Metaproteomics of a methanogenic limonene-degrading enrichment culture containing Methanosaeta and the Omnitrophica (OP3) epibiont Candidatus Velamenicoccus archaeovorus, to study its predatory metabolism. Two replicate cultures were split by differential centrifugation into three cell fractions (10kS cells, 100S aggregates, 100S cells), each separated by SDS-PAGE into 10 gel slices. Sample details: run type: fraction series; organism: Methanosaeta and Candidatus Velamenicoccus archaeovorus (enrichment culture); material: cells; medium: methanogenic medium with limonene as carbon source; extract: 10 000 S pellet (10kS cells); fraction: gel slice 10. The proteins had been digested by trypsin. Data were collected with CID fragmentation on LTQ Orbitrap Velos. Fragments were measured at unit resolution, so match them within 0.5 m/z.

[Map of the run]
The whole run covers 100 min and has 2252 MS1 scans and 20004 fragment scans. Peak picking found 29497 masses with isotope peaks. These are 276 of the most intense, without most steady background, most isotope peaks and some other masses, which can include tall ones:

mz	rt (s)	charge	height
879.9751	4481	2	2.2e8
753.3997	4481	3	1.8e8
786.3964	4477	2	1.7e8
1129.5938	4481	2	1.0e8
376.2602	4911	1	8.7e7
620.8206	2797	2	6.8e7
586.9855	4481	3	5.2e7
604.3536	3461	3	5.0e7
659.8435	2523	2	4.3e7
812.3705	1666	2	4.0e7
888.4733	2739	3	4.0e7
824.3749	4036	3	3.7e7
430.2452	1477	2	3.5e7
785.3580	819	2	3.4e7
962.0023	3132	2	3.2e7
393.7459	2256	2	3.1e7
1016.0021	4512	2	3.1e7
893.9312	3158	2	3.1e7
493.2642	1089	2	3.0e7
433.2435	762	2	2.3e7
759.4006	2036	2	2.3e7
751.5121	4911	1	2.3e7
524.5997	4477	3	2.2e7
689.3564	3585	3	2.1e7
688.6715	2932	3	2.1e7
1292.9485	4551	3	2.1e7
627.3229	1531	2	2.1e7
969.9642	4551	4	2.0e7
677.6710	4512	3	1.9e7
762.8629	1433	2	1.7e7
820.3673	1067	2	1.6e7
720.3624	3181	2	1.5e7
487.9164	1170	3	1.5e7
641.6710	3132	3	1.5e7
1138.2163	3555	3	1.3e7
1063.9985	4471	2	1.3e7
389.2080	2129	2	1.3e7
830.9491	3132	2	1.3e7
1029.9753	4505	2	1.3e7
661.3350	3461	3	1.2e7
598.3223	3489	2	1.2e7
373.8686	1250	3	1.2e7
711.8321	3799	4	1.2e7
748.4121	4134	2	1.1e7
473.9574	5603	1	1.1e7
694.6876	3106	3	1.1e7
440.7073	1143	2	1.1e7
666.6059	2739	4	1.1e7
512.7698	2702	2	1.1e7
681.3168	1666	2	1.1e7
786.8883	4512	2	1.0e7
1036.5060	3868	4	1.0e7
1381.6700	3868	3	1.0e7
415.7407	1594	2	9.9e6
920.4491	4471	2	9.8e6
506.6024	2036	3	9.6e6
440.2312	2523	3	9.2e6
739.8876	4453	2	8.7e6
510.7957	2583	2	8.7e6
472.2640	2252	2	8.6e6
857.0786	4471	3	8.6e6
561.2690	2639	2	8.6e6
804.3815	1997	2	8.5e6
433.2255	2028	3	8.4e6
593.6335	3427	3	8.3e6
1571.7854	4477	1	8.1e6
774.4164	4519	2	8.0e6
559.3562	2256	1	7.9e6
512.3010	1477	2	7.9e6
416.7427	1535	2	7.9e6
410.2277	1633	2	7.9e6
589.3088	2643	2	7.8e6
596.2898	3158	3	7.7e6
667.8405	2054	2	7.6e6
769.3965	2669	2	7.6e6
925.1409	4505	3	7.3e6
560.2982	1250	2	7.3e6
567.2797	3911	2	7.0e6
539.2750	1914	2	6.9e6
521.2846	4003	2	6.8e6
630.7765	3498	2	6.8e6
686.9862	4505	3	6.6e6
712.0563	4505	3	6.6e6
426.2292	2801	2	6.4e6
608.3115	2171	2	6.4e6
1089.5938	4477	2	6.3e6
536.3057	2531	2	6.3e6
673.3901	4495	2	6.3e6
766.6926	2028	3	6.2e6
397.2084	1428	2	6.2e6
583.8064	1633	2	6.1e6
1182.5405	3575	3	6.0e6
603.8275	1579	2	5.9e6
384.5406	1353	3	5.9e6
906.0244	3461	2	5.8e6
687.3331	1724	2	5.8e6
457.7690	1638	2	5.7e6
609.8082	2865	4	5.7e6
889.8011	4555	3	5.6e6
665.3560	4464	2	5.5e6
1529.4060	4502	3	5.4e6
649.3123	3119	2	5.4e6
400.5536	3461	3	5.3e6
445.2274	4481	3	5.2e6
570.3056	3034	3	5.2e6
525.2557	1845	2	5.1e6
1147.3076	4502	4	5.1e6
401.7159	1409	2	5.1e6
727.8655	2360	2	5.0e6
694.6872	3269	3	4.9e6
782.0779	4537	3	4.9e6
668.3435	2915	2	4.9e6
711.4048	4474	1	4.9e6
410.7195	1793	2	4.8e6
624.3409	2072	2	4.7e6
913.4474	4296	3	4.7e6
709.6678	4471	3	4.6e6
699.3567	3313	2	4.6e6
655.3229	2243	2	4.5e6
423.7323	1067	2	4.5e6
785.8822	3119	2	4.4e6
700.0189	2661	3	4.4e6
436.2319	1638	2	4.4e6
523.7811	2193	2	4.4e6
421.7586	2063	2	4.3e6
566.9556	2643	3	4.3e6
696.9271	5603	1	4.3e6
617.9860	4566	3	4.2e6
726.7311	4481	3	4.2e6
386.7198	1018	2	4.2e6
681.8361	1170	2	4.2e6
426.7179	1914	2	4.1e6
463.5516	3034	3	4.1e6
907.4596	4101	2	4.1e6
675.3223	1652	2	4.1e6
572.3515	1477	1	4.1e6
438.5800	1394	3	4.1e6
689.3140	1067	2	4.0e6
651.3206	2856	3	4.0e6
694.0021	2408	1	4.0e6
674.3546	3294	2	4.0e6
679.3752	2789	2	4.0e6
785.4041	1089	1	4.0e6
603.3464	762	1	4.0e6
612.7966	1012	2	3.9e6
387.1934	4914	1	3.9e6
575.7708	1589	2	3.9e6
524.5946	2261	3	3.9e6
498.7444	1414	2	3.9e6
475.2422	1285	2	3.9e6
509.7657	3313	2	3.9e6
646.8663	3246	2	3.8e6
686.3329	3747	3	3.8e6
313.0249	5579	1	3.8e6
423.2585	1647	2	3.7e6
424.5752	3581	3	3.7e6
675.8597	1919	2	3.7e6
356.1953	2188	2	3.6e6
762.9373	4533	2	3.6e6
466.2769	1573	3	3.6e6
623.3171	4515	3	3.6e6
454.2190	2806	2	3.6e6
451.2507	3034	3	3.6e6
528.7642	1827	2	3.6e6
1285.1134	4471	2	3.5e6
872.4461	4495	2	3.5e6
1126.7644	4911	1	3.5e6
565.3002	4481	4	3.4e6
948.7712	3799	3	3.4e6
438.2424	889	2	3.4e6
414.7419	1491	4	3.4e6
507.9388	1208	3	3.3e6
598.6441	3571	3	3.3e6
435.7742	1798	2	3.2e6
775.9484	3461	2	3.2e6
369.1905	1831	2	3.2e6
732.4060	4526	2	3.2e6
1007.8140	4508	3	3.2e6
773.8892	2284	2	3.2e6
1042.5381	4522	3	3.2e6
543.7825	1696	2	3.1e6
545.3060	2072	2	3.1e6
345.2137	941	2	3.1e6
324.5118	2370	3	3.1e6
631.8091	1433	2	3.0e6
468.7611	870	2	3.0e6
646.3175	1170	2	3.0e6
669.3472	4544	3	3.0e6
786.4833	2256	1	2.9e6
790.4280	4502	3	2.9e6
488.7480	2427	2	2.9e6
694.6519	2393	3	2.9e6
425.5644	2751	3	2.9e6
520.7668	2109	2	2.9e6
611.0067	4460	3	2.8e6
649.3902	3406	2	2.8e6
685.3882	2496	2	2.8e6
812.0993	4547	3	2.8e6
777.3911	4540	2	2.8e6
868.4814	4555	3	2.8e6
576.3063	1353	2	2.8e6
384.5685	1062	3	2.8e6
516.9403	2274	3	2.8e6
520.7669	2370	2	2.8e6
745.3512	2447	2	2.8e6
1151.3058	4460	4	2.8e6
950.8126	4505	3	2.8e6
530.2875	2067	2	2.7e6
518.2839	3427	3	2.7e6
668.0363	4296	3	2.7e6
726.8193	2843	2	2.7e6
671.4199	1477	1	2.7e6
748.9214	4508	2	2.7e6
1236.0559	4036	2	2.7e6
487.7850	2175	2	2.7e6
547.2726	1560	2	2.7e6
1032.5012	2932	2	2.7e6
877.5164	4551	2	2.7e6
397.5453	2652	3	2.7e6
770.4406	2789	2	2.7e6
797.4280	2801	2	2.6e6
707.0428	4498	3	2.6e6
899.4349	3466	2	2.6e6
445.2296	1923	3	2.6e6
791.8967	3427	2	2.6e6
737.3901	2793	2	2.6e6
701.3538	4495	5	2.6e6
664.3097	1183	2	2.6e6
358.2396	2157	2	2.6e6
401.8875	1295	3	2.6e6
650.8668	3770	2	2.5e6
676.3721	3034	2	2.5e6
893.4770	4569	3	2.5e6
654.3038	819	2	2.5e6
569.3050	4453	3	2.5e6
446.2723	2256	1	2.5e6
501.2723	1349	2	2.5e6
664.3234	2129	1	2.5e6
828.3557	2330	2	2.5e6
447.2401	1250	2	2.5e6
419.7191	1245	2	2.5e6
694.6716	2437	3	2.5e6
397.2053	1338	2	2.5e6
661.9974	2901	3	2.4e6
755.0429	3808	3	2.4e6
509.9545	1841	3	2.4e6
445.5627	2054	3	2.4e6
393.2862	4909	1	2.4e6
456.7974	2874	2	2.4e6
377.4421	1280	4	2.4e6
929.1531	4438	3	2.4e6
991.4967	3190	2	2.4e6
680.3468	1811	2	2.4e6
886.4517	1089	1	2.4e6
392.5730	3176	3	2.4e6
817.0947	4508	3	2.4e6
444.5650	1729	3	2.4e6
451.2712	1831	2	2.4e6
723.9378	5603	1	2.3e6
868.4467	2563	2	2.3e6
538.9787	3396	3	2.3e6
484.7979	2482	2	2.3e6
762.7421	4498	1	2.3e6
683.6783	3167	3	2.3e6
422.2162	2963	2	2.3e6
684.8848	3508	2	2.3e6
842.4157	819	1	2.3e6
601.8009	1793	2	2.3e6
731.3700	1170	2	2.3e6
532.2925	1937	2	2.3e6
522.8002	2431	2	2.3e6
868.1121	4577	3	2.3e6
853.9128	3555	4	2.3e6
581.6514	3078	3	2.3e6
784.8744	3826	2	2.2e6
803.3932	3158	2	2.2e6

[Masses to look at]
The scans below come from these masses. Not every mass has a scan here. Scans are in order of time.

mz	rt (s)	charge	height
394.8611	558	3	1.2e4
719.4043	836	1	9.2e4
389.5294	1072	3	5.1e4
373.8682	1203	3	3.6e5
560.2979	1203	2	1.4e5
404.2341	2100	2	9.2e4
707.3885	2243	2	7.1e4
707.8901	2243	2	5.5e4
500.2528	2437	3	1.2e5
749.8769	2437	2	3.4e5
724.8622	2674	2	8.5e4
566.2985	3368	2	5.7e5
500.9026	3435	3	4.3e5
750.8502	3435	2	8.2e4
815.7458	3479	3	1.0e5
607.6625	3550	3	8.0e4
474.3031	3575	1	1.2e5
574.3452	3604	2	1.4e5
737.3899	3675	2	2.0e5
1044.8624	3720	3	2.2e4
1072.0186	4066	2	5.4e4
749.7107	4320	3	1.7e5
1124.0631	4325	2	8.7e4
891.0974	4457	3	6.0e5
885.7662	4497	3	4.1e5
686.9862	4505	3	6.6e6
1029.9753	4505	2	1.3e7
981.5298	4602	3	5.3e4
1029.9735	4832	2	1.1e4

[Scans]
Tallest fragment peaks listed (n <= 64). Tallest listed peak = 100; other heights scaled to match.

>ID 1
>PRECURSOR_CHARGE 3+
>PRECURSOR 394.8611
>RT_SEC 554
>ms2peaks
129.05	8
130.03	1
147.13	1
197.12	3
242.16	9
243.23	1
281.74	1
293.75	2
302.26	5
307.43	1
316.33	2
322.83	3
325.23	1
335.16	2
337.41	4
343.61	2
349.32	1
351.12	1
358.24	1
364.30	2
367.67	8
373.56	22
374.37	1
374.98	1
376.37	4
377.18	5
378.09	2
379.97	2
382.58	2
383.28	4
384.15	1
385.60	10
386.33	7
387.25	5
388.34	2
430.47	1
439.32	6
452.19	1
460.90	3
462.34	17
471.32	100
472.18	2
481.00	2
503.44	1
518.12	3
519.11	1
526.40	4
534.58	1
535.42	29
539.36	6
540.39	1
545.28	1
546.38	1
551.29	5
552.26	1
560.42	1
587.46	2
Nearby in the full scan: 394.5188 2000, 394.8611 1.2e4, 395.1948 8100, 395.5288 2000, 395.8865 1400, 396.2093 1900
Possible peptides:
#1 IKPASM(+15.99)M(+15.99)GGMK	about even
#2 IKPASM(+15.99)MGGM(+15.99)K	less likely
The site of the modification is ambiguous.
Fragment ions for the first candidate:
y1-H2O 129.05
b2 242.16
b6++ 322.83
y6++ 343.61
y9-H2O++ 462.34
y9++ 471.32
y10++ 535.42
y5 539.36
y5 iso1 540.39

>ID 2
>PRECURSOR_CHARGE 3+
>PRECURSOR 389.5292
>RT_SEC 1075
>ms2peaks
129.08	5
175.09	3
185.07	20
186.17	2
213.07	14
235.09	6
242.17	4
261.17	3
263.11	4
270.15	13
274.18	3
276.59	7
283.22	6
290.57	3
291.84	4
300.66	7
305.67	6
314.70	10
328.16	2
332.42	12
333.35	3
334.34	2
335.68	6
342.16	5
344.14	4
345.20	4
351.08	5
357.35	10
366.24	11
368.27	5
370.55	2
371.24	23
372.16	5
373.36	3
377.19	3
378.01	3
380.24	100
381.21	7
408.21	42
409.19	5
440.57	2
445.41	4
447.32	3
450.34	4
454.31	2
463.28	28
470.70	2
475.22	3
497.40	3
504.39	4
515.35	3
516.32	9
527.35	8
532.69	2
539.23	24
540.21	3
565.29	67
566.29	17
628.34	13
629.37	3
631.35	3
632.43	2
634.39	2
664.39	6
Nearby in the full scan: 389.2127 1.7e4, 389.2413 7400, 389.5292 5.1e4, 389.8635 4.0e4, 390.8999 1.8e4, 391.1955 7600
Possible peptides:
#1 IKPASMMGGM(+15.99)K	almost certain
Fragment ions:
b2 242.17
y5++ 270.15
b6++ 314.70
y3 351.08
b7-H2O++ 371.24
b7++ 380.24
y4 408.21
y4 iso1 409.19
y9++ 463.28
b5 497.40
y10++ 527.35
y5 539.23
y5 iso1 540.21
b6 628.34
b6 iso1 629.37

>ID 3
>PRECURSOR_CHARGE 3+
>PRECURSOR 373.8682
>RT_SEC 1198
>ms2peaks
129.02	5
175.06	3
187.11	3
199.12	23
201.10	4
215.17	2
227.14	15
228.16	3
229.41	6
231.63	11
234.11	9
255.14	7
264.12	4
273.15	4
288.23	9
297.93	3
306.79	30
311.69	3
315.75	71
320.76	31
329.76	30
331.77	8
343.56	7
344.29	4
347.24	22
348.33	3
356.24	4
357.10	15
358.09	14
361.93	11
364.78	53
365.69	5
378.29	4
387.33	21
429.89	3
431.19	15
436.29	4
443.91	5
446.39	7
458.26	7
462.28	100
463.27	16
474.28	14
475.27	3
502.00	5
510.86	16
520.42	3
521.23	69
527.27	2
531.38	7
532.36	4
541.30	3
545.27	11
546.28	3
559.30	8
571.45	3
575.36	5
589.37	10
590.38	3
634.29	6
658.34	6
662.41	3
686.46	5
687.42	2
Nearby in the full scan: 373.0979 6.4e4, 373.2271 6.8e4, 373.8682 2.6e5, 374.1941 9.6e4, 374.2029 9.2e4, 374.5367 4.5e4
Possible peptides:
#1 KLDTSIDEAK	almost certain
Fragment ions:
y4++ 231.63
y5++ 288.23
b6-H2O++ 320.76
b6++ 329.76
y6++ 331.77
y3 347.24
b3 357.10
b7++ 387.33
b4 458.26
y4 462.28
y4 iso1 463.27
b5 545.27
b5 iso1 546.28
y5 575.36
b6 658.34
y6 662.41

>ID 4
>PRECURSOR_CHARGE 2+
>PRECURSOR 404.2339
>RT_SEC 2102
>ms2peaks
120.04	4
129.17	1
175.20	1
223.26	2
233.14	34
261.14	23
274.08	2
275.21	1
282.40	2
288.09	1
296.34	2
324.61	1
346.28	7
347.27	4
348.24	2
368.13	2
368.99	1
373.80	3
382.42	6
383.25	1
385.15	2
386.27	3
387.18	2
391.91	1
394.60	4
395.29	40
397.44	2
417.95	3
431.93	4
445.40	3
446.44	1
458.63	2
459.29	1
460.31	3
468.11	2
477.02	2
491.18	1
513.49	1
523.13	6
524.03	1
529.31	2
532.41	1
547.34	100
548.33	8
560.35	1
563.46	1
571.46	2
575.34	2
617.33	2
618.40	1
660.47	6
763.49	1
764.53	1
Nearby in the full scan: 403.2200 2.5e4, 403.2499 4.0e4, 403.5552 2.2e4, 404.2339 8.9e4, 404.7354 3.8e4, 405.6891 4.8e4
Possible peptides:
#1 FLSEALK	highly likely
Fragment ions:
a2 233.14
b2 261.14
b3 348.24
precursor-H2O++ 395.29
y4 460.31
y5 547.34
b5 548.33
y6 660.47

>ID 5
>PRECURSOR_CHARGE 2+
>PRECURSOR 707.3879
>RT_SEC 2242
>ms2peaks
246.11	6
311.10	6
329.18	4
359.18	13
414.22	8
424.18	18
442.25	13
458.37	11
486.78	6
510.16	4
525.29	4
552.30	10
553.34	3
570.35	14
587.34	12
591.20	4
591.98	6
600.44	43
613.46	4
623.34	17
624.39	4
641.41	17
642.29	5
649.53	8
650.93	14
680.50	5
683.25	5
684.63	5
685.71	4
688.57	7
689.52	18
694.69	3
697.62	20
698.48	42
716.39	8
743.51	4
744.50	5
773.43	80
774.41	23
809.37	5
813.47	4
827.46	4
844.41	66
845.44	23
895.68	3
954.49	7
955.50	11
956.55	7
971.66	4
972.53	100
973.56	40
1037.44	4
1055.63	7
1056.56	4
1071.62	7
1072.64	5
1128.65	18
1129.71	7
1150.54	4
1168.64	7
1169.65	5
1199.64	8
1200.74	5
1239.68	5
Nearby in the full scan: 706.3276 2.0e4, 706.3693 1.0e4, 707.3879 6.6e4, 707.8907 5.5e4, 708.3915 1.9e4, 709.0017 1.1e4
Possible peptides:
#1 LTAGVQAGEEVIAR	almost certain
Fragment ions:
y2 246.11
y3 359.18
b5-H2O 424.18
b5 442.25
y4 458.37
y9++ 486.78
b6-H2O 552.30
b6 570.35
y5 587.34
y12++ 600.44
a7 613.46
b7-H2O 623.34
b7 641.41
b7 iso1 642.29
y13++ 650.93
b8-H2O 680.50
y6 716.39
y7 773.43
y7 iso1 774.41
b9-H2O 809.37
y8 844.41
y8 iso1 845.44
y9-H2O 954.49
y9-NH3 955.50
y9 972.53
y9 iso1 973.56
b11-H2O 1037.44
b11 1055.63
b11 iso1 1056.56
y10 1071.62
y10 iso1 1072.64
y11 1128.65
y11 iso1 1129.71
b12-H2O 1150.54
b12 1168.64
b12 iso1 1169.65
y12 1199.64
y12 iso1 1200.74
b13 1239.68

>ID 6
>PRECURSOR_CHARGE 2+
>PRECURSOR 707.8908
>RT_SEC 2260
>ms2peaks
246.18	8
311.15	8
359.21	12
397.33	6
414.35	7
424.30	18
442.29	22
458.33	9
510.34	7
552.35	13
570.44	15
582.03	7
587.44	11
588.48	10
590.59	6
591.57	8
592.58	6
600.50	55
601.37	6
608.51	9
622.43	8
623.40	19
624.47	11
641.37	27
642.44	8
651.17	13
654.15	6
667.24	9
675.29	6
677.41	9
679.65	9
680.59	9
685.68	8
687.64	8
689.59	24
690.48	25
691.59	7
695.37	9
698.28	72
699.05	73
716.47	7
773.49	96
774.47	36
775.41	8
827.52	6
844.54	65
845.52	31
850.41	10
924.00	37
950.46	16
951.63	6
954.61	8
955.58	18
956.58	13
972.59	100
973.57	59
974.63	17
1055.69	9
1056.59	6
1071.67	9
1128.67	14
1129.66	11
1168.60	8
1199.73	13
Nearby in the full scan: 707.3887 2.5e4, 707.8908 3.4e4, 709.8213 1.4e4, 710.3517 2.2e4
Possible peptides:
#1 LTAGVQAGEEVIAR picked at isotope +1	almost certain
Fragment ions:
y2 246.18
y3 359.21
a5 414.35
b5-H2O 424.30
b5 442.29
y4 458.33
b6-H2O 552.35
b6 570.44
y5 587.44
y12-H2O++ 591.57
y12++ 600.50
b7-H2O 623.40
b7 641.37
b7 iso1 642.44
y13++ 651.17
precursor-H2O++ 698.28
y6 716.47
y7 773.49
y7 iso1 774.47
y8 844.54
y8 iso1 845.52
y9-H2O 954.61
y9-NH3 955.58
b10 956.58
y9 972.59
y9 iso1 973.57
b11 1055.69
b11 iso1 1056.59
y10 1071.67
y11 1128.67
y11 iso1 1129.66
b12 1168.60
y12 1199.73

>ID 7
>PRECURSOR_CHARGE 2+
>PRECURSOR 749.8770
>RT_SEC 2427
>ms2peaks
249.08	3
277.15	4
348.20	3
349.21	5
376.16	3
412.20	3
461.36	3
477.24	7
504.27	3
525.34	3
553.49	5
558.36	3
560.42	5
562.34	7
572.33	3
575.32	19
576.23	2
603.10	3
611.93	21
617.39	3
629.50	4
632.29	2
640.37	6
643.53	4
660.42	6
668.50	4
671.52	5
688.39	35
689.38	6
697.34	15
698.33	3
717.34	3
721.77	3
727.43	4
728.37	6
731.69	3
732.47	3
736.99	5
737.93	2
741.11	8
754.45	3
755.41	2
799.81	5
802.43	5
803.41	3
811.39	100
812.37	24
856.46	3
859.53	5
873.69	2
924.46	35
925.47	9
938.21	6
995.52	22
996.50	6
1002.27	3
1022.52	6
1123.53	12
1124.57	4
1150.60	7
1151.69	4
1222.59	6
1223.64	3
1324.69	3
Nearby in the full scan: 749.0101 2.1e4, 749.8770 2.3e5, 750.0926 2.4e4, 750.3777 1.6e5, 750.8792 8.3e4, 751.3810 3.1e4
Possible peptides:
#1 YIVQAIGGGYQC(+71.04)R	almost certain
Fragment ions:
a2 249.08
b2 277.15
a3 348.20
y2 349.21
b3 376.16
y3 477.24
b4 504.27
b5-NH3 558.36
y10++ 562.34
b5 575.32
b5 iso1 576.23
y11++ 611.93
y4 640.37
a6 660.42
y12++ 668.50
b6 688.39
b6 iso1 689.38
y5 697.34
y5 iso1 698.33
b7-H2O 727.43
b7-NH3 728.37
y6 754.45
b8 802.43
b8 iso1 803.41
y7 811.39
y7 iso1 812.37
b9 859.53
y8 924.46
y8 iso1 925.47
y9 995.52
y9 iso1 996.50
b10 1022.52
y10 1123.53
y10 iso1 1124.57
b11 1150.60
b11 iso1 1151.69
y11 1222.59
y11 iso1 1223.64
b12 1324.69

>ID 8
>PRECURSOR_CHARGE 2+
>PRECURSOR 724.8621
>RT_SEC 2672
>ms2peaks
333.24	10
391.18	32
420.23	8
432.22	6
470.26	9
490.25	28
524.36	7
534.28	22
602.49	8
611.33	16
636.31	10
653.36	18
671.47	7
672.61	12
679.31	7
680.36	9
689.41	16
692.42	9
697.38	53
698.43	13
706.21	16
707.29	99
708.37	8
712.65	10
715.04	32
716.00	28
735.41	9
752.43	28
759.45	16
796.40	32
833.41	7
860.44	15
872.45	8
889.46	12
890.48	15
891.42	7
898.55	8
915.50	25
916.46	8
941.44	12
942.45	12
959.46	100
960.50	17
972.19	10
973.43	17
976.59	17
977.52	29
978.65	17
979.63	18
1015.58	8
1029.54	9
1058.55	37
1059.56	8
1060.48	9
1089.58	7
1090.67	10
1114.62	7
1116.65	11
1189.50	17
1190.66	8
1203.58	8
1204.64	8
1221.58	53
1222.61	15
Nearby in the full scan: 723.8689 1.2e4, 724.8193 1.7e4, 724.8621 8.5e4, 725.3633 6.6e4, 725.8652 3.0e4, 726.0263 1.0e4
Possible peptides:
#1 NIYVYVYNSGTR	almost certain
Fragment ions:
y3 333.24
b3 391.18
y4 420.23
b4 490.25
y5 534.28
y10-H2O++ 602.49
y10++ 611.33
b5-NH3 636.31
b5 653.36
y6-H2O 679.31
y6-NH3 680.36
y6 697.38
y6 iso1 698.43
b6-NH3 735.41
b6 752.43
y7 796.40
b7-NH3 898.55
b7 915.50
b7 iso1 916.46
y8-H2O 941.44
y8 959.46
y8 iso1 960.50
b8 1029.54
y9 1058.55
y9 iso1 1059.56
b9 1116.65
y10-H2O 1203.58
y10 1221.58
y10 iso1 1222.61

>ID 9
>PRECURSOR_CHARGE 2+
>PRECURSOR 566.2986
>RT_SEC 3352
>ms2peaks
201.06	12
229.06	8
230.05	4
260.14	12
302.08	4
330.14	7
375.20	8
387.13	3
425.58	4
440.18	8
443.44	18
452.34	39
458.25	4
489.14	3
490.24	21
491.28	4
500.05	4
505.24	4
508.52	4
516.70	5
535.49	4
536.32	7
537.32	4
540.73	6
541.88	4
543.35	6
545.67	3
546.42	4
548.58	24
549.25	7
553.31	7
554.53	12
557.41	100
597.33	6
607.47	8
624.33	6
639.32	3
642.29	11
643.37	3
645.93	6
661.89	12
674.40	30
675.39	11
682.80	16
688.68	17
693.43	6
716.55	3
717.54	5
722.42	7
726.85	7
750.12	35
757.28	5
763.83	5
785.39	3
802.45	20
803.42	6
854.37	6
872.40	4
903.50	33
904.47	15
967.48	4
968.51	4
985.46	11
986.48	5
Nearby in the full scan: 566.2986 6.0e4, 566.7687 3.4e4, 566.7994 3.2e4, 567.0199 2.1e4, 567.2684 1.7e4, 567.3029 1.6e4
Possible peptides:
#1 DLTQLADDIK	almost certain
Fragment ions:
a2 201.06
b2 229.06
y2 260.14
a3 302.08
b3 330.14
y3 375.20
b4-H2O 440.18
y8-H2O++ 443.44
y8++ 452.34
b4 458.25
y4 490.24
y4 iso1 491.28
b5-H2O 553.31
precursor-H2O++ 557.41
b6-H2O 624.33
b6 642.29
b6 iso1 643.37
y6 674.40
y6 iso1 675.39
b7 757.28
y7-NH3 785.39
y7 802.45
y7 iso1 803.42
b8-H2O 854.37
b8 872.40
y8 903.50
y8 iso1 904.47
b9-H2O 967.48
b9 985.46
b9 iso1 986.48

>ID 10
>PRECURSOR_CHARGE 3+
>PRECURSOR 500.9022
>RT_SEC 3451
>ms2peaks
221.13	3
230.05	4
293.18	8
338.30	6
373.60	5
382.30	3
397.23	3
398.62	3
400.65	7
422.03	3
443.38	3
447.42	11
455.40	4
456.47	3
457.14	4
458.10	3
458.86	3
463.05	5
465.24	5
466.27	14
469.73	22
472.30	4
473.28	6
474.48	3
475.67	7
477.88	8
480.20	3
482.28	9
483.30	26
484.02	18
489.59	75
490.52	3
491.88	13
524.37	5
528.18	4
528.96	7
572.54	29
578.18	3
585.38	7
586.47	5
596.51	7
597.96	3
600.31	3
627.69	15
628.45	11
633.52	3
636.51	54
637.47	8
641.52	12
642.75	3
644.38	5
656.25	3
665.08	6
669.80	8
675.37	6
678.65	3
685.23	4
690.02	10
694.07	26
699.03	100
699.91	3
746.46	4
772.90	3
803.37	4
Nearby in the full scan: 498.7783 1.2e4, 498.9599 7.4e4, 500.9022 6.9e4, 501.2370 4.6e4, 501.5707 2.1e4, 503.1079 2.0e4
Possible peptides:
#1 NDQSYFAFMHLK	almost certain
Fragment ions:
b2 230.05
y3 397.23
y7++ 447.42
y9++ 572.54
y10++ 636.51
y5 675.37
y11++ 694.07
y6 746.46

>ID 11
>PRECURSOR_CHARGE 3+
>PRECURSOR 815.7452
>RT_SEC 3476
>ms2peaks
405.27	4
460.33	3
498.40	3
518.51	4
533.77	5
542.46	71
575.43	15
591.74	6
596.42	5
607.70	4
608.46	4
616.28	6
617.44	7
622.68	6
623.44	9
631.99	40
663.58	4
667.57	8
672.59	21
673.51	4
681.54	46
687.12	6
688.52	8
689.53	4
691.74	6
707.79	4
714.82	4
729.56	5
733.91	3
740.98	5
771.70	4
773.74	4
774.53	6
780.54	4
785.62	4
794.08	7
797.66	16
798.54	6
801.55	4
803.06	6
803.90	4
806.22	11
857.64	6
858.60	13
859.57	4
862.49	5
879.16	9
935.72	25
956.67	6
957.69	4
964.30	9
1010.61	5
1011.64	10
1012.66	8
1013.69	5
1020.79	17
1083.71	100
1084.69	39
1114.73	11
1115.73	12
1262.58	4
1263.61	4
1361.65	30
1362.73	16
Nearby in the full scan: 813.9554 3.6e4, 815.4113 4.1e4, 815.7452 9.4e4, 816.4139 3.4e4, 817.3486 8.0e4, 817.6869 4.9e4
Possible peptides:
#1 FYLHNDGSQEAVPQGLIGITER picked at isotope +1	almost certain
Fragment ions:
y3 405.27
y4 518.51
y10++ 542.46
y5 575.43
b10++ 596.42
b11++ 631.99
b12-H2O++ 672.59
b12++ 681.54
y6 688.52
y6 iso1 689.53
b14++ 794.08
y7 801.55
y8 858.60
y8 iso1 859.57
b16++ 879.16
b17++ 935.72
b18++ 964.30
b19++ 1020.79
y10 1083.71
y10 iso1 1084.69
b11 1262.58
b11 iso1 1263.61
b12 1361.65
b12 iso1 1362.73

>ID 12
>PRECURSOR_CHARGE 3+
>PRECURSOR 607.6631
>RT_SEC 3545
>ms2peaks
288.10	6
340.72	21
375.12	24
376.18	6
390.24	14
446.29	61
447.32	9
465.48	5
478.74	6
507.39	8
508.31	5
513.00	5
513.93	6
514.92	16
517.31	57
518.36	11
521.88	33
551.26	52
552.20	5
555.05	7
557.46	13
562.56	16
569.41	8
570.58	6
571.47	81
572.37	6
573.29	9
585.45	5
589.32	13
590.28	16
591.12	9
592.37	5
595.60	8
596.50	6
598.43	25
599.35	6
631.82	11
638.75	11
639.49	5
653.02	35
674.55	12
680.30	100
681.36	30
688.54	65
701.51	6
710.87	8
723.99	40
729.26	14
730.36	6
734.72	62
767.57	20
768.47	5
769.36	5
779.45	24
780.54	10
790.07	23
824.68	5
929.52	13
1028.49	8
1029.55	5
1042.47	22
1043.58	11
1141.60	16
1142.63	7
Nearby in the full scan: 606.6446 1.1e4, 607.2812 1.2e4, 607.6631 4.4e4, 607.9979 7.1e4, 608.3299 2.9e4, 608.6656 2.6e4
Possible peptides:
#1 IEDSQKDLLVYAASLR	almost certain
Fragment ions:
y2 288.10
y6++ 340.72
y3 375.12
y3 iso1 376.18
y7++ 390.24
y4 446.29
y4 iso1 447.32
b8++ 465.48
y5 517.31
y5 iso1 518.36
b9++ 521.88
b10++ 571.47
b5 573.29
b11++ 653.02
y6 680.30
y6 iso1 681.36
b12++ 688.54
b13++ 723.99
b14++ 767.57
y7 779.45
y7 iso1 780.54
y14++ 790.07
b8 929.52
b9 1042.47
b9 iso1 1043.58
b10 1141.60
b10 iso1 1142.63

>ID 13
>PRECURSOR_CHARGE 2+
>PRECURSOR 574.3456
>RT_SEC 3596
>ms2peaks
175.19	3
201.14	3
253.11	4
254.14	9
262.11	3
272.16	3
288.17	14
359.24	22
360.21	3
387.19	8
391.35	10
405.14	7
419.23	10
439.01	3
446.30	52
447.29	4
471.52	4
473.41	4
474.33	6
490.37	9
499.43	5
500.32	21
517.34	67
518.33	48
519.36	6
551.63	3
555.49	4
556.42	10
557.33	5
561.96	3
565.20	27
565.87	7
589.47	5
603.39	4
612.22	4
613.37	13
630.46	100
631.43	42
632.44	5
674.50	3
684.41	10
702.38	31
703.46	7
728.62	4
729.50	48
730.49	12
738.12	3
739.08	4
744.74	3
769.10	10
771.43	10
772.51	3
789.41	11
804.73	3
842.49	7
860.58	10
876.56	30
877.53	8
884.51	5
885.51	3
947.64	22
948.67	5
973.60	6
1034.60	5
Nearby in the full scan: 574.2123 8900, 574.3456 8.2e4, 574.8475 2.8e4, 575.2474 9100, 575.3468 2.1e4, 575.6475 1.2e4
Possible peptides:
#1 LSAFVLASALR	almost certain
Fragment ions:
y1 175.19
b2 201.14
b3-H2O 254.14
b3 272.16
y2 288.17
y3 359.24
y3 iso1 360.21
a4 391.35
b4 419.23
y4 446.30
y4 iso1 447.29
y9++ 474.33
a5 490.37
b5-H2O or y5-NH3 500.32
y5 517.34
precursor-H2O++ 565.20
a6 603.39
b6-H2O or y6-NH3 613.37
y6 630.46
b7-H2O 684.41
b7 702.38
b7 iso1 703.46
y7 729.50
y7 iso1 730.49
b8-H2O 771.43
b8-H2O iso1 772.51
b8 789.41
b9-H2O 842.49
b9 860.58
y8 876.56
y8 iso1 877.53
y9 947.64
y9 iso1 948.67
b10 973.60
y10 1034.60

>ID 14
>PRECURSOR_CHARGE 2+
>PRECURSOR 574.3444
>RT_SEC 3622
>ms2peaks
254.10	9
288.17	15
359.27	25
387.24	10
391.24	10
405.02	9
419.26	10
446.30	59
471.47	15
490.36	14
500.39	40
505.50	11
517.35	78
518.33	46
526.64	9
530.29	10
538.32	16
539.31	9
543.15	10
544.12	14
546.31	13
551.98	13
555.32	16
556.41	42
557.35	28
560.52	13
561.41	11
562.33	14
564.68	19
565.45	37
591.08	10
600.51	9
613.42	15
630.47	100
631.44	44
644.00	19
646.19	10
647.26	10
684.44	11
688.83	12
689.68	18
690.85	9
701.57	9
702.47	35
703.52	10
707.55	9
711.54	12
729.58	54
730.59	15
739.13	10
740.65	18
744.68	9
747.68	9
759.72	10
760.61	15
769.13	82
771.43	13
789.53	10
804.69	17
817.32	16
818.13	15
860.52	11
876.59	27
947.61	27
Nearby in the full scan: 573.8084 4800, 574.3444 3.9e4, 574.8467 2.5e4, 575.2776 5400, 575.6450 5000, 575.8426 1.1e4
The same precursor as scan 13 and at about the same time. The peaks in common include that scan's y2, y3, y4, y5, y6, y7, y8 and y9.
Possible peptides:
#1 LSAFVLASALR	almost certain
Fragment ions:
b3-H2O 254.10
y2 288.17
y3 359.27
a4 391.24
b4 419.26
y4 446.30
y5 517.35
precursor-H2O++ 565.45
b6-H2O or y6-NH3 613.42
y6 630.47
b7-H2O 684.44
b7 702.47
b7 iso1 703.52
y7-H2O 711.54
y7 729.58
y7 iso1 730.59
b8 789.53
b9 860.52
y8 876.59
y9 947.61

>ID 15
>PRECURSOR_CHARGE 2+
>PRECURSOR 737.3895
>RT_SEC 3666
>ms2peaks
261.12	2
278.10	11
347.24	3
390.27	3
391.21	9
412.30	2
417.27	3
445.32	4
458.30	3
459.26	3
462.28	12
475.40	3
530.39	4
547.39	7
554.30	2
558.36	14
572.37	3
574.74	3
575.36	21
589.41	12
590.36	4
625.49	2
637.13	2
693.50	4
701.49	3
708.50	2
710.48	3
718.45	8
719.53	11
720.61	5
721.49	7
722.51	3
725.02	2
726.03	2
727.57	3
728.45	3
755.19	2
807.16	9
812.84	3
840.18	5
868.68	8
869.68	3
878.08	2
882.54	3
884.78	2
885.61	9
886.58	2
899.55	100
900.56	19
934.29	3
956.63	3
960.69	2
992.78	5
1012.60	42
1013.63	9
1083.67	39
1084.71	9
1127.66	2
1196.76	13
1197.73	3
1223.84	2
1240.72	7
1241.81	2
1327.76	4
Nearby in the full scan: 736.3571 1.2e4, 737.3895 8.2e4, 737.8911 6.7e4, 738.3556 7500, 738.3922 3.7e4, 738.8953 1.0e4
Possible peptides:
#1 YNIAIYFNQISK	almost certain
Fragment ions:
b2-NH3 261.12
b2 278.10
y3 347.24
b3 391.21
b4-NH3 445.32
y4-NH3 458.30
b4 462.28
y4 475.40
a5 547.39
b5-NH3 558.36
y5-NH3 572.37
b5 575.36
y5 589.41
y5 iso1 590.36
a6 710.48
y6-H2O 718.45
y6-NH3 719.53
y6-NH3 iso1 720.61
b6-NH3 721.49
b6-NH3 iso1 722.51
precursor-H2O++ 728.45
y7-NH3 882.54
b7 885.61
b7 iso1 886.58
y7 899.55
y7 iso1 900.56
y8 1012.60
y8 iso1 1013.63
y9 1083.67
y9 iso1 1084.71
b9 1127.66
y10 1196.76
y10 iso1 1197.73
b10 1240.72
b10 iso1 1241.81
b11 1327.76

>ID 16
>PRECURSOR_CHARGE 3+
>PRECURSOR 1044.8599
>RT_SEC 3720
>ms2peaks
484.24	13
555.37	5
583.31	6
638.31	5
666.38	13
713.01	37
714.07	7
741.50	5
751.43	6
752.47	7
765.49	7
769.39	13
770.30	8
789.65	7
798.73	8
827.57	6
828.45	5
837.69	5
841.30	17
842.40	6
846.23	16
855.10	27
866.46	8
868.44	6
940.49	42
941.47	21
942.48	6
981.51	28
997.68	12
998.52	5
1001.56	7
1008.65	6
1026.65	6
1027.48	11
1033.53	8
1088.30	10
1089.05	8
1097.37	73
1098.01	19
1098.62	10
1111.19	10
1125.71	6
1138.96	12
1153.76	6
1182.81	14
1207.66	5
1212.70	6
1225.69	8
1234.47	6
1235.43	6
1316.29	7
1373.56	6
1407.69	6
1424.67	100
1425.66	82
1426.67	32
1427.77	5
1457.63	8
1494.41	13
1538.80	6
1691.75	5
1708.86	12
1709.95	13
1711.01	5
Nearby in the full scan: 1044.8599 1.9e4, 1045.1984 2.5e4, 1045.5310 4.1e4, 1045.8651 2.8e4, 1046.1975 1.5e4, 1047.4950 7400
Possible peptides:
#1 VEEVKGGQIPQLTDTLPDTNMTVYDQIK	highly likely
Fragment ions:
b11++ 583.31
y5 666.38
y12++ 713.01
y6 765.49
y13++ 769.39
b15++ 798.73
b8 827.57
b16-H2O++ 846.23
b16++ 855.10
y7 866.46
y15-H2O++ 868.44
b9 940.49
b9 iso1 941.47
y8 997.68
y8 iso1 998.52
y19-H2O++ 1088.30
y19++ 1097.37
y20++ 1153.76
y10 1212.70
y12-NH3 1407.69
y12 1424.67
y12 iso1 1425.66
b16 1708.86
b16 iso1 1709.95

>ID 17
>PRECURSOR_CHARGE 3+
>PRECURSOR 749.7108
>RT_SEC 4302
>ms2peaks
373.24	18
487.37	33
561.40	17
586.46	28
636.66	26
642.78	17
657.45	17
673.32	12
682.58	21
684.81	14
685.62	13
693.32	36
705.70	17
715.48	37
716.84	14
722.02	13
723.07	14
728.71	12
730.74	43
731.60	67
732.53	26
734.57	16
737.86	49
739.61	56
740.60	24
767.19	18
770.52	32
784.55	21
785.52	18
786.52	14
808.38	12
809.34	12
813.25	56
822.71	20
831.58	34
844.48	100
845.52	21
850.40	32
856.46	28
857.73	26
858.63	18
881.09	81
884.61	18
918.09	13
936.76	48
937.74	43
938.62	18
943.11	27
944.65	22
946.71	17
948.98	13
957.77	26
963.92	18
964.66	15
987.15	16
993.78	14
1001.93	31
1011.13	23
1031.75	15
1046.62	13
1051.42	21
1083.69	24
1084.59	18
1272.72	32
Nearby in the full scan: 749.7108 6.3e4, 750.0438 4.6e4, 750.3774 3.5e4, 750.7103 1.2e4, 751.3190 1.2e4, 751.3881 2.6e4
Possible peptides:
#1 IIEGPFLNFN(+0.98)GSIEEVNPEK	highly likely
Fragment ions:
y3 373.24
y4 487.37
y5 586.46
b6 657.45
y12++ 682.58
y6 715.48
y13++ 739.61
b14++ 767.19
b7 770.52
b15-H2O++ 822.71
b15++ 831.58
y7 844.48
y7 iso1 845.52
b16++ 881.09
b8 884.61
y16++ 918.09
y17++ 946.71
y18++ 1011.13
b9 1031.75
b19++ 1051.42
y10-H2O 1083.69
y10-H2O iso1 1084.59
b12-H2O 1272.72

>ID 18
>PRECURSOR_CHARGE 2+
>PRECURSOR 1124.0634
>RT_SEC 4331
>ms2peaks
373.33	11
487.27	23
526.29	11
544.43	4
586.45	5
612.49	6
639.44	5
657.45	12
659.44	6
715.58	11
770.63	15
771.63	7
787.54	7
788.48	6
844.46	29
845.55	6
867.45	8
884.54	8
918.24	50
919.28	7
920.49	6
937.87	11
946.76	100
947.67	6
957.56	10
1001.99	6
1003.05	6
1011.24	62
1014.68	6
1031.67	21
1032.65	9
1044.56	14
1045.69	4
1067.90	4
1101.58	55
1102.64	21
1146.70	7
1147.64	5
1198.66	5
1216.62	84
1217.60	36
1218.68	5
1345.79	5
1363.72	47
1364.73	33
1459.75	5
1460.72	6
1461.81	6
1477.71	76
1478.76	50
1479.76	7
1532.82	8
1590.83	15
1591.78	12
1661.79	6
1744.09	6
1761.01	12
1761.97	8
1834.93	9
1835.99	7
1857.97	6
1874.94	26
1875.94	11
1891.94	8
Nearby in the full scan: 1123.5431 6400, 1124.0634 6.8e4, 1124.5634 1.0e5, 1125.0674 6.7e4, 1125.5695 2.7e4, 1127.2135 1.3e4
The same neutral mass as scan 17, in a different charge state and at about the same time. The peaks in common include scan 17's y3, y4, y5, y6, y7, y16++, y17++ and y18++.
Possible peptides:
#1 IIEGPFLNFN(+0.98)GSIEEVNPEK	almost certain
Fragment ions:
y3 373.33
y4 487.27
y5 586.45
b6-H2O 639.44
b6 657.45
y6 715.58
b7 770.63
b7 iso1 771.63
y7 844.46
y7 iso1 845.55
b8-NH3 867.45
b8 884.54
y16++ 918.24
y17++ 946.76
y8 957.56
y18-H2O++ 1001.99
y18++ 1011.24
b9-NH3 1014.68
b9 1031.67
b9 iso1 1032.65
y9 1044.56
y9 iso1 1045.69
y10 1101.58
y10 iso1 1102.64
b10 1146.70
b10 iso1 1147.64
y11-H2O 1198.66
y11 1216.62
y11 iso1 1217.60
y12-H2O 1345.79
y12 1363.72
y12 iso1 1364.73
y13-H2O 1459.75
y13-NH3 1460.72
y13-NH3 iso1 1461.81
y13 1477.71
y13 iso1 1478.76
b14 1532.82
y14 1590.83
y14 iso1 1591.78
b15 1661.79
b16 1761.01
b16 iso1 1761.97
y16 1834.93
y16 iso1 1835.99
b17-NH3 1857.97
b17 1874.94
b17 iso1 1875.94
y17 1891.94

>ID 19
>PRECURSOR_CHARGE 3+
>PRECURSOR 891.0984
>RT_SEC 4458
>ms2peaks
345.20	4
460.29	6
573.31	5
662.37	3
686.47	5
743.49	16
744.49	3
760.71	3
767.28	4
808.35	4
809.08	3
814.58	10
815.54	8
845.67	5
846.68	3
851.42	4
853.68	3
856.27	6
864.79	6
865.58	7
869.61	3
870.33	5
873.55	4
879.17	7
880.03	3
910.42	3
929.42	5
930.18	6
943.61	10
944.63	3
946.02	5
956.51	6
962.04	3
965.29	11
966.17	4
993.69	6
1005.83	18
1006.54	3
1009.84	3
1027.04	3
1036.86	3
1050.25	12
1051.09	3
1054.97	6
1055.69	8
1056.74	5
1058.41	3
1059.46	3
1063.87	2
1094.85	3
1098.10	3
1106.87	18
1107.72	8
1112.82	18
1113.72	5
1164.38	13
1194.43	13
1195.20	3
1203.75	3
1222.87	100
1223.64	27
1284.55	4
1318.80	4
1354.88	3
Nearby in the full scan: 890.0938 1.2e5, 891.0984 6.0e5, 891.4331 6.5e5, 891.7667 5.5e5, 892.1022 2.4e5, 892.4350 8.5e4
Possible peptides:
#1 NIGYDVSDDKFVDM(+15.99)LEAGIIDPTK	almost certain
Fragment ions:
y4 460.29
b6 662.37
y6 686.47
y7 743.49
y7 iso1 744.49
y8 814.58
y9 943.61
y9 iso1 944.63
y17++ 962.04
b17++ 965.29
b18++ 993.69
y18++ 1005.83
b19++ 1050.25
b20++ 1106.87
y20++ 1112.82
b21++ 1164.38
y21++ 1194.43
y11 1203.75
y22++ 1222.87
y12 1318.80

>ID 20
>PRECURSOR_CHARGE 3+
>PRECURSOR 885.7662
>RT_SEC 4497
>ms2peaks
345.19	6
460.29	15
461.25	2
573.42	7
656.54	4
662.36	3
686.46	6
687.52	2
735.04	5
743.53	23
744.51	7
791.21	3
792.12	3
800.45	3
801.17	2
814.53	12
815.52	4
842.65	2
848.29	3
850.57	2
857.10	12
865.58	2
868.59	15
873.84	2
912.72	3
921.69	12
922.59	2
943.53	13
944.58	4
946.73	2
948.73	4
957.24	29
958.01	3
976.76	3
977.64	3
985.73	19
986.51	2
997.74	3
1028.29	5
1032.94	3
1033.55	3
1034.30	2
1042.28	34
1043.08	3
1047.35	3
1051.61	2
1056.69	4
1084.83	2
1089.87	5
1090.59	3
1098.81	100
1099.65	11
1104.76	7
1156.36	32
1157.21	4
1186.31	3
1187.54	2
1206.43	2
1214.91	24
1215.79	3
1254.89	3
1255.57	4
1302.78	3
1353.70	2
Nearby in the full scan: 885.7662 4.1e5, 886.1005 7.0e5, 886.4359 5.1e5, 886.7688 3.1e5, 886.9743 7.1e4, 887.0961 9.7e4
Compared with scan 19, this peptide measures about 16.00 Da lighter. Recurring here: that scan's b6, y4, y6, y7, y8 and y9. Moved by the same mass, divided by the ion's charge: scan 19's b17++ to 957.24, b18++ to 985.73, b19++ to 1042.28, b20++ to 1098.81, b21++ to 1156.36.
Possible peptides:
#1 NIGYDVSDDKFVDMLEAGIIDPTK	almost certain
Fragment ions:
y3 345.19
y4 460.29
y4 iso1 461.25
y5 573.42
b6 662.36
y6 686.46
y6 iso1 687.52
b13++ 735.04
y7 743.53
y7 iso1 744.51
b14++ 800.45
y8 814.53
y8 iso1 815.52
b15++ 857.10
b16++ 921.69
y9 943.53
y9 iso1 944.58
b17++ 957.24
b18++ 985.73
y18++ 997.74
b19++ 1042.28
y10 1056.69
b20++ 1098.81
y20++ 1104.76
b21++ 1156.36
y21++ 1186.31
y22++ 1214.91
y12 1302.78
b12 1353.70

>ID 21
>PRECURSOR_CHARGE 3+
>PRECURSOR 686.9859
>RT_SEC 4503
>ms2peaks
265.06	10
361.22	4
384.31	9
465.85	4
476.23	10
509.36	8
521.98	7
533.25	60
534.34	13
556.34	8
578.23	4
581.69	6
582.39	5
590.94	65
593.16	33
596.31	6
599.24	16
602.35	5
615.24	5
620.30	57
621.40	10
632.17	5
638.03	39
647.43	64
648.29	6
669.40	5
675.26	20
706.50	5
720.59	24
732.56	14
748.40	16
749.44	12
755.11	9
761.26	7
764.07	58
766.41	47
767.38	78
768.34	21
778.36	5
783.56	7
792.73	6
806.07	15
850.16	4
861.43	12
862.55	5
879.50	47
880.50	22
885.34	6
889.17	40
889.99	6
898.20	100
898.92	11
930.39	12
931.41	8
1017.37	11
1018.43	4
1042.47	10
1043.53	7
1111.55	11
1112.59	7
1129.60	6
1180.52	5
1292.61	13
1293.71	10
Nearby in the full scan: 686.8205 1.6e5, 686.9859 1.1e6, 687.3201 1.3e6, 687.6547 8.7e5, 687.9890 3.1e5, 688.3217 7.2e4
Possible peptides:
#1 YTPSFGLIYSYFSGDADR	almost certain
Fragment ions:
b2 265.06
y3 361.22
y7++ 384.31
y8++ 465.85
y4 476.23
y9++ 509.36
b9++ 521.98
y5 533.25
y5 iso1 534.34
b10-H2O++ 556.34
b5-H2O 578.23
y10++ 590.94
b5 596.31
y6-H2O 602.35
y6 620.30
y6 iso1 621.40
b11-H2O++ 638.03
y11++ 647.43
b12++ 720.59
y13++ 732.56
b7-H2O 748.40
b13-H2O++ 755.11
b13++ 764.07
b7 766.41
y7 767.38
y7 iso1 768.34
b14-H2O++ 783.56
y14++ 806.07
b15++ 850.16
b8-H2O 861.43
b8-H2O iso1 862.55
b8 879.50
b8 iso1 880.50
b16++ 885.34
y16++ 898.20
y8 930.39
y8 iso1 931.41
y9 1017.37
y9 iso1 1018.43
b9 1042.47
b9 iso1 1043.53
b10-H2O 1111.55
b10-H2O iso1 1112.59
b10 1129.60
y10 1180.52
b11 1292.61
b11 iso1 1293.71

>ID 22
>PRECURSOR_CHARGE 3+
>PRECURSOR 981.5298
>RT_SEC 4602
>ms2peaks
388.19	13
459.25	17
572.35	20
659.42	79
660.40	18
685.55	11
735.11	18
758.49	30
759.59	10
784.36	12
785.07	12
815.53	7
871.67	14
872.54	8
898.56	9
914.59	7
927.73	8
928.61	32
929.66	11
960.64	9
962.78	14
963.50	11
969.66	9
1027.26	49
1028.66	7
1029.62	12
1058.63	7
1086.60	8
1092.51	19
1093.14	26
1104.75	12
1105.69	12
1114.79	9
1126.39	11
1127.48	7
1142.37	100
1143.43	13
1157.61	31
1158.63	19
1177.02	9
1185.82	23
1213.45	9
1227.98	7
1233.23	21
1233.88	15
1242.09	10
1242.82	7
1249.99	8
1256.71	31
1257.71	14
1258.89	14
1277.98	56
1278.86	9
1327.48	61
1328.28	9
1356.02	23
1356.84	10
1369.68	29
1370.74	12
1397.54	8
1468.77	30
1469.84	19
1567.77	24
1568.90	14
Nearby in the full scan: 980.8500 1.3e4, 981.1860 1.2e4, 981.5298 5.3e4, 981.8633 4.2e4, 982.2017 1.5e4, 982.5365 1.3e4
Possible peptides:
#1 AALGISEETDAVVLVVSEETGLVSLAVGGR picked at isotope +1	almost certain
Fragment ions:
y4 388.19
y5 459.25
y6 572.35
y7 659.42
y7 iso1 660.40
b14++ 685.55
b15++ 735.11
y8 758.49
y8 iso1 759.59
b16++ 784.36
y9 871.67
y10 928.61
y10 iso1 929.66
y11 1029.62
b11 1058.63
b22++ 1092.51
b23++ 1142.37
b12 1157.61
y12 1158.63
b24++ 1185.82
b25-H2O++ 1233.23
b25++ 1242.09
b13 1256.71
b13 iso1 1257.71
b26++ 1277.98
b27++ 1327.48
b28++ 1356.02
b14 1369.68
b14 iso1 1370.74
b15 1468.77
b15 iso1 1469.84
b16 1567.77
b16 iso1 1568.90

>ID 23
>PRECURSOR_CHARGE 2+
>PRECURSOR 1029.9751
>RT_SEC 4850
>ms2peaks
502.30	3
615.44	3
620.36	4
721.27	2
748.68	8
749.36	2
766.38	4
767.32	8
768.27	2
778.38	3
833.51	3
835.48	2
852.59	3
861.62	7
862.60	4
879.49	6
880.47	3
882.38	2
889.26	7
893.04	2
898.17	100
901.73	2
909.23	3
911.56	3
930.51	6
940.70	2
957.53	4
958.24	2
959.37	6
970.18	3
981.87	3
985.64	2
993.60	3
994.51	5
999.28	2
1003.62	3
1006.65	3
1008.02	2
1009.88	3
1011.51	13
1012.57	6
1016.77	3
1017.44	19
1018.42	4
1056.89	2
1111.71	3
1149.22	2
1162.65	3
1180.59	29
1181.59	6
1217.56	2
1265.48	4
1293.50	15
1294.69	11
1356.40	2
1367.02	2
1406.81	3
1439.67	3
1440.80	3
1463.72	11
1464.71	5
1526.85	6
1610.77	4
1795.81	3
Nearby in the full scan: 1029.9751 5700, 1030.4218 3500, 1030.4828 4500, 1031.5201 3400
Same neutral mass as scan 21, at another charge, but 6 min later. Shared peaks include that scan's b7, b8, y6, y7, y8, y9, y10 and y16++.
Possible peptides:
#1 YTPSFGLIYSYFSGDADR	almost certain
Fragment ions:
y6 620.36
b7 766.38
y7 767.32
y7 iso1 768.27
b8-H2O 861.62
b8-H2O iso1 862.60
b8 879.49
b8 iso1 880.47
y16++ 898.17
y8 930.51
y9 1017.44
y9 iso1 1018.42
b10-H2O 1111.71
y10 1180.59
y10 iso1 1181.59
y11 1293.50
y11 iso1 1294.69
y12 1406.81
b12 1439.67
y13 1463.72
y13 iso1 1464.71
b13 1526.85
y14 1610.77

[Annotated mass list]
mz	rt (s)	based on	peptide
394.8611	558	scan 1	IKPASM(+15.99)M(+15.99)GGMK (site uncertain)
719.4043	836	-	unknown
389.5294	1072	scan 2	IKPASMMGGM(+15.99)K
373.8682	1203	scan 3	KLDTSIDEAK
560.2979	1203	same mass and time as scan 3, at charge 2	KLDTSIDEAK
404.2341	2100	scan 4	FLSEALK
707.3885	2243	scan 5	LTAGVQAGEEVIAR
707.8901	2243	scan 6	LTAGVQAGEEVIAR picked at isotope +1
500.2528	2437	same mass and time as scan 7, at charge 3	YIVQAIGGGYQC(+71.04)R
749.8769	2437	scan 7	YIVQAIGGGYQC(+71.04)R
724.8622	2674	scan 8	NIYVYVYNSGTR
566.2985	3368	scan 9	DLTQLADDIK
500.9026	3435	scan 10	NDQSYFAFMHLK
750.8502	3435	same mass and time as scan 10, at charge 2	NDQSYFAFMHLK
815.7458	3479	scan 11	FYLHNDGSQEAVPQGLIGITER picked at isotope +1
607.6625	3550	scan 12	IEDSQKDLLVYAASLR
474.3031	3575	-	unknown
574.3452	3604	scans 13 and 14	LSAFVLASALR
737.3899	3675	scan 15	YNIAIYFNQISK
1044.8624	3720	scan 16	VEEVKGGQIPQLTDTLPDTNMTVYDQIK
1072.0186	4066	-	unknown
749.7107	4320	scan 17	IIEGPFLNFN(+0.98)GSIEEVNPEK
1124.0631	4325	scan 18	IIEGPFLNFN(+0.98)GSIEEVNPEK
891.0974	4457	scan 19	NIGYDVSDDKFVDM(+15.99)LEAGIIDPTK
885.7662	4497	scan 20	NIGYDVSDDKFVDMLEAGIIDPTK
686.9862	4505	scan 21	YTPSFGLIYSYFSGDADR
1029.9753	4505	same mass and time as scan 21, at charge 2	YTPSFGLIYSYFSGDADR
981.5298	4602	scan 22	AALGISEETDAVVLVVSEETGLVSLAVGGR picked at isotope +1
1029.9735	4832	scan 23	YTPSFGLIYSYFSGDADR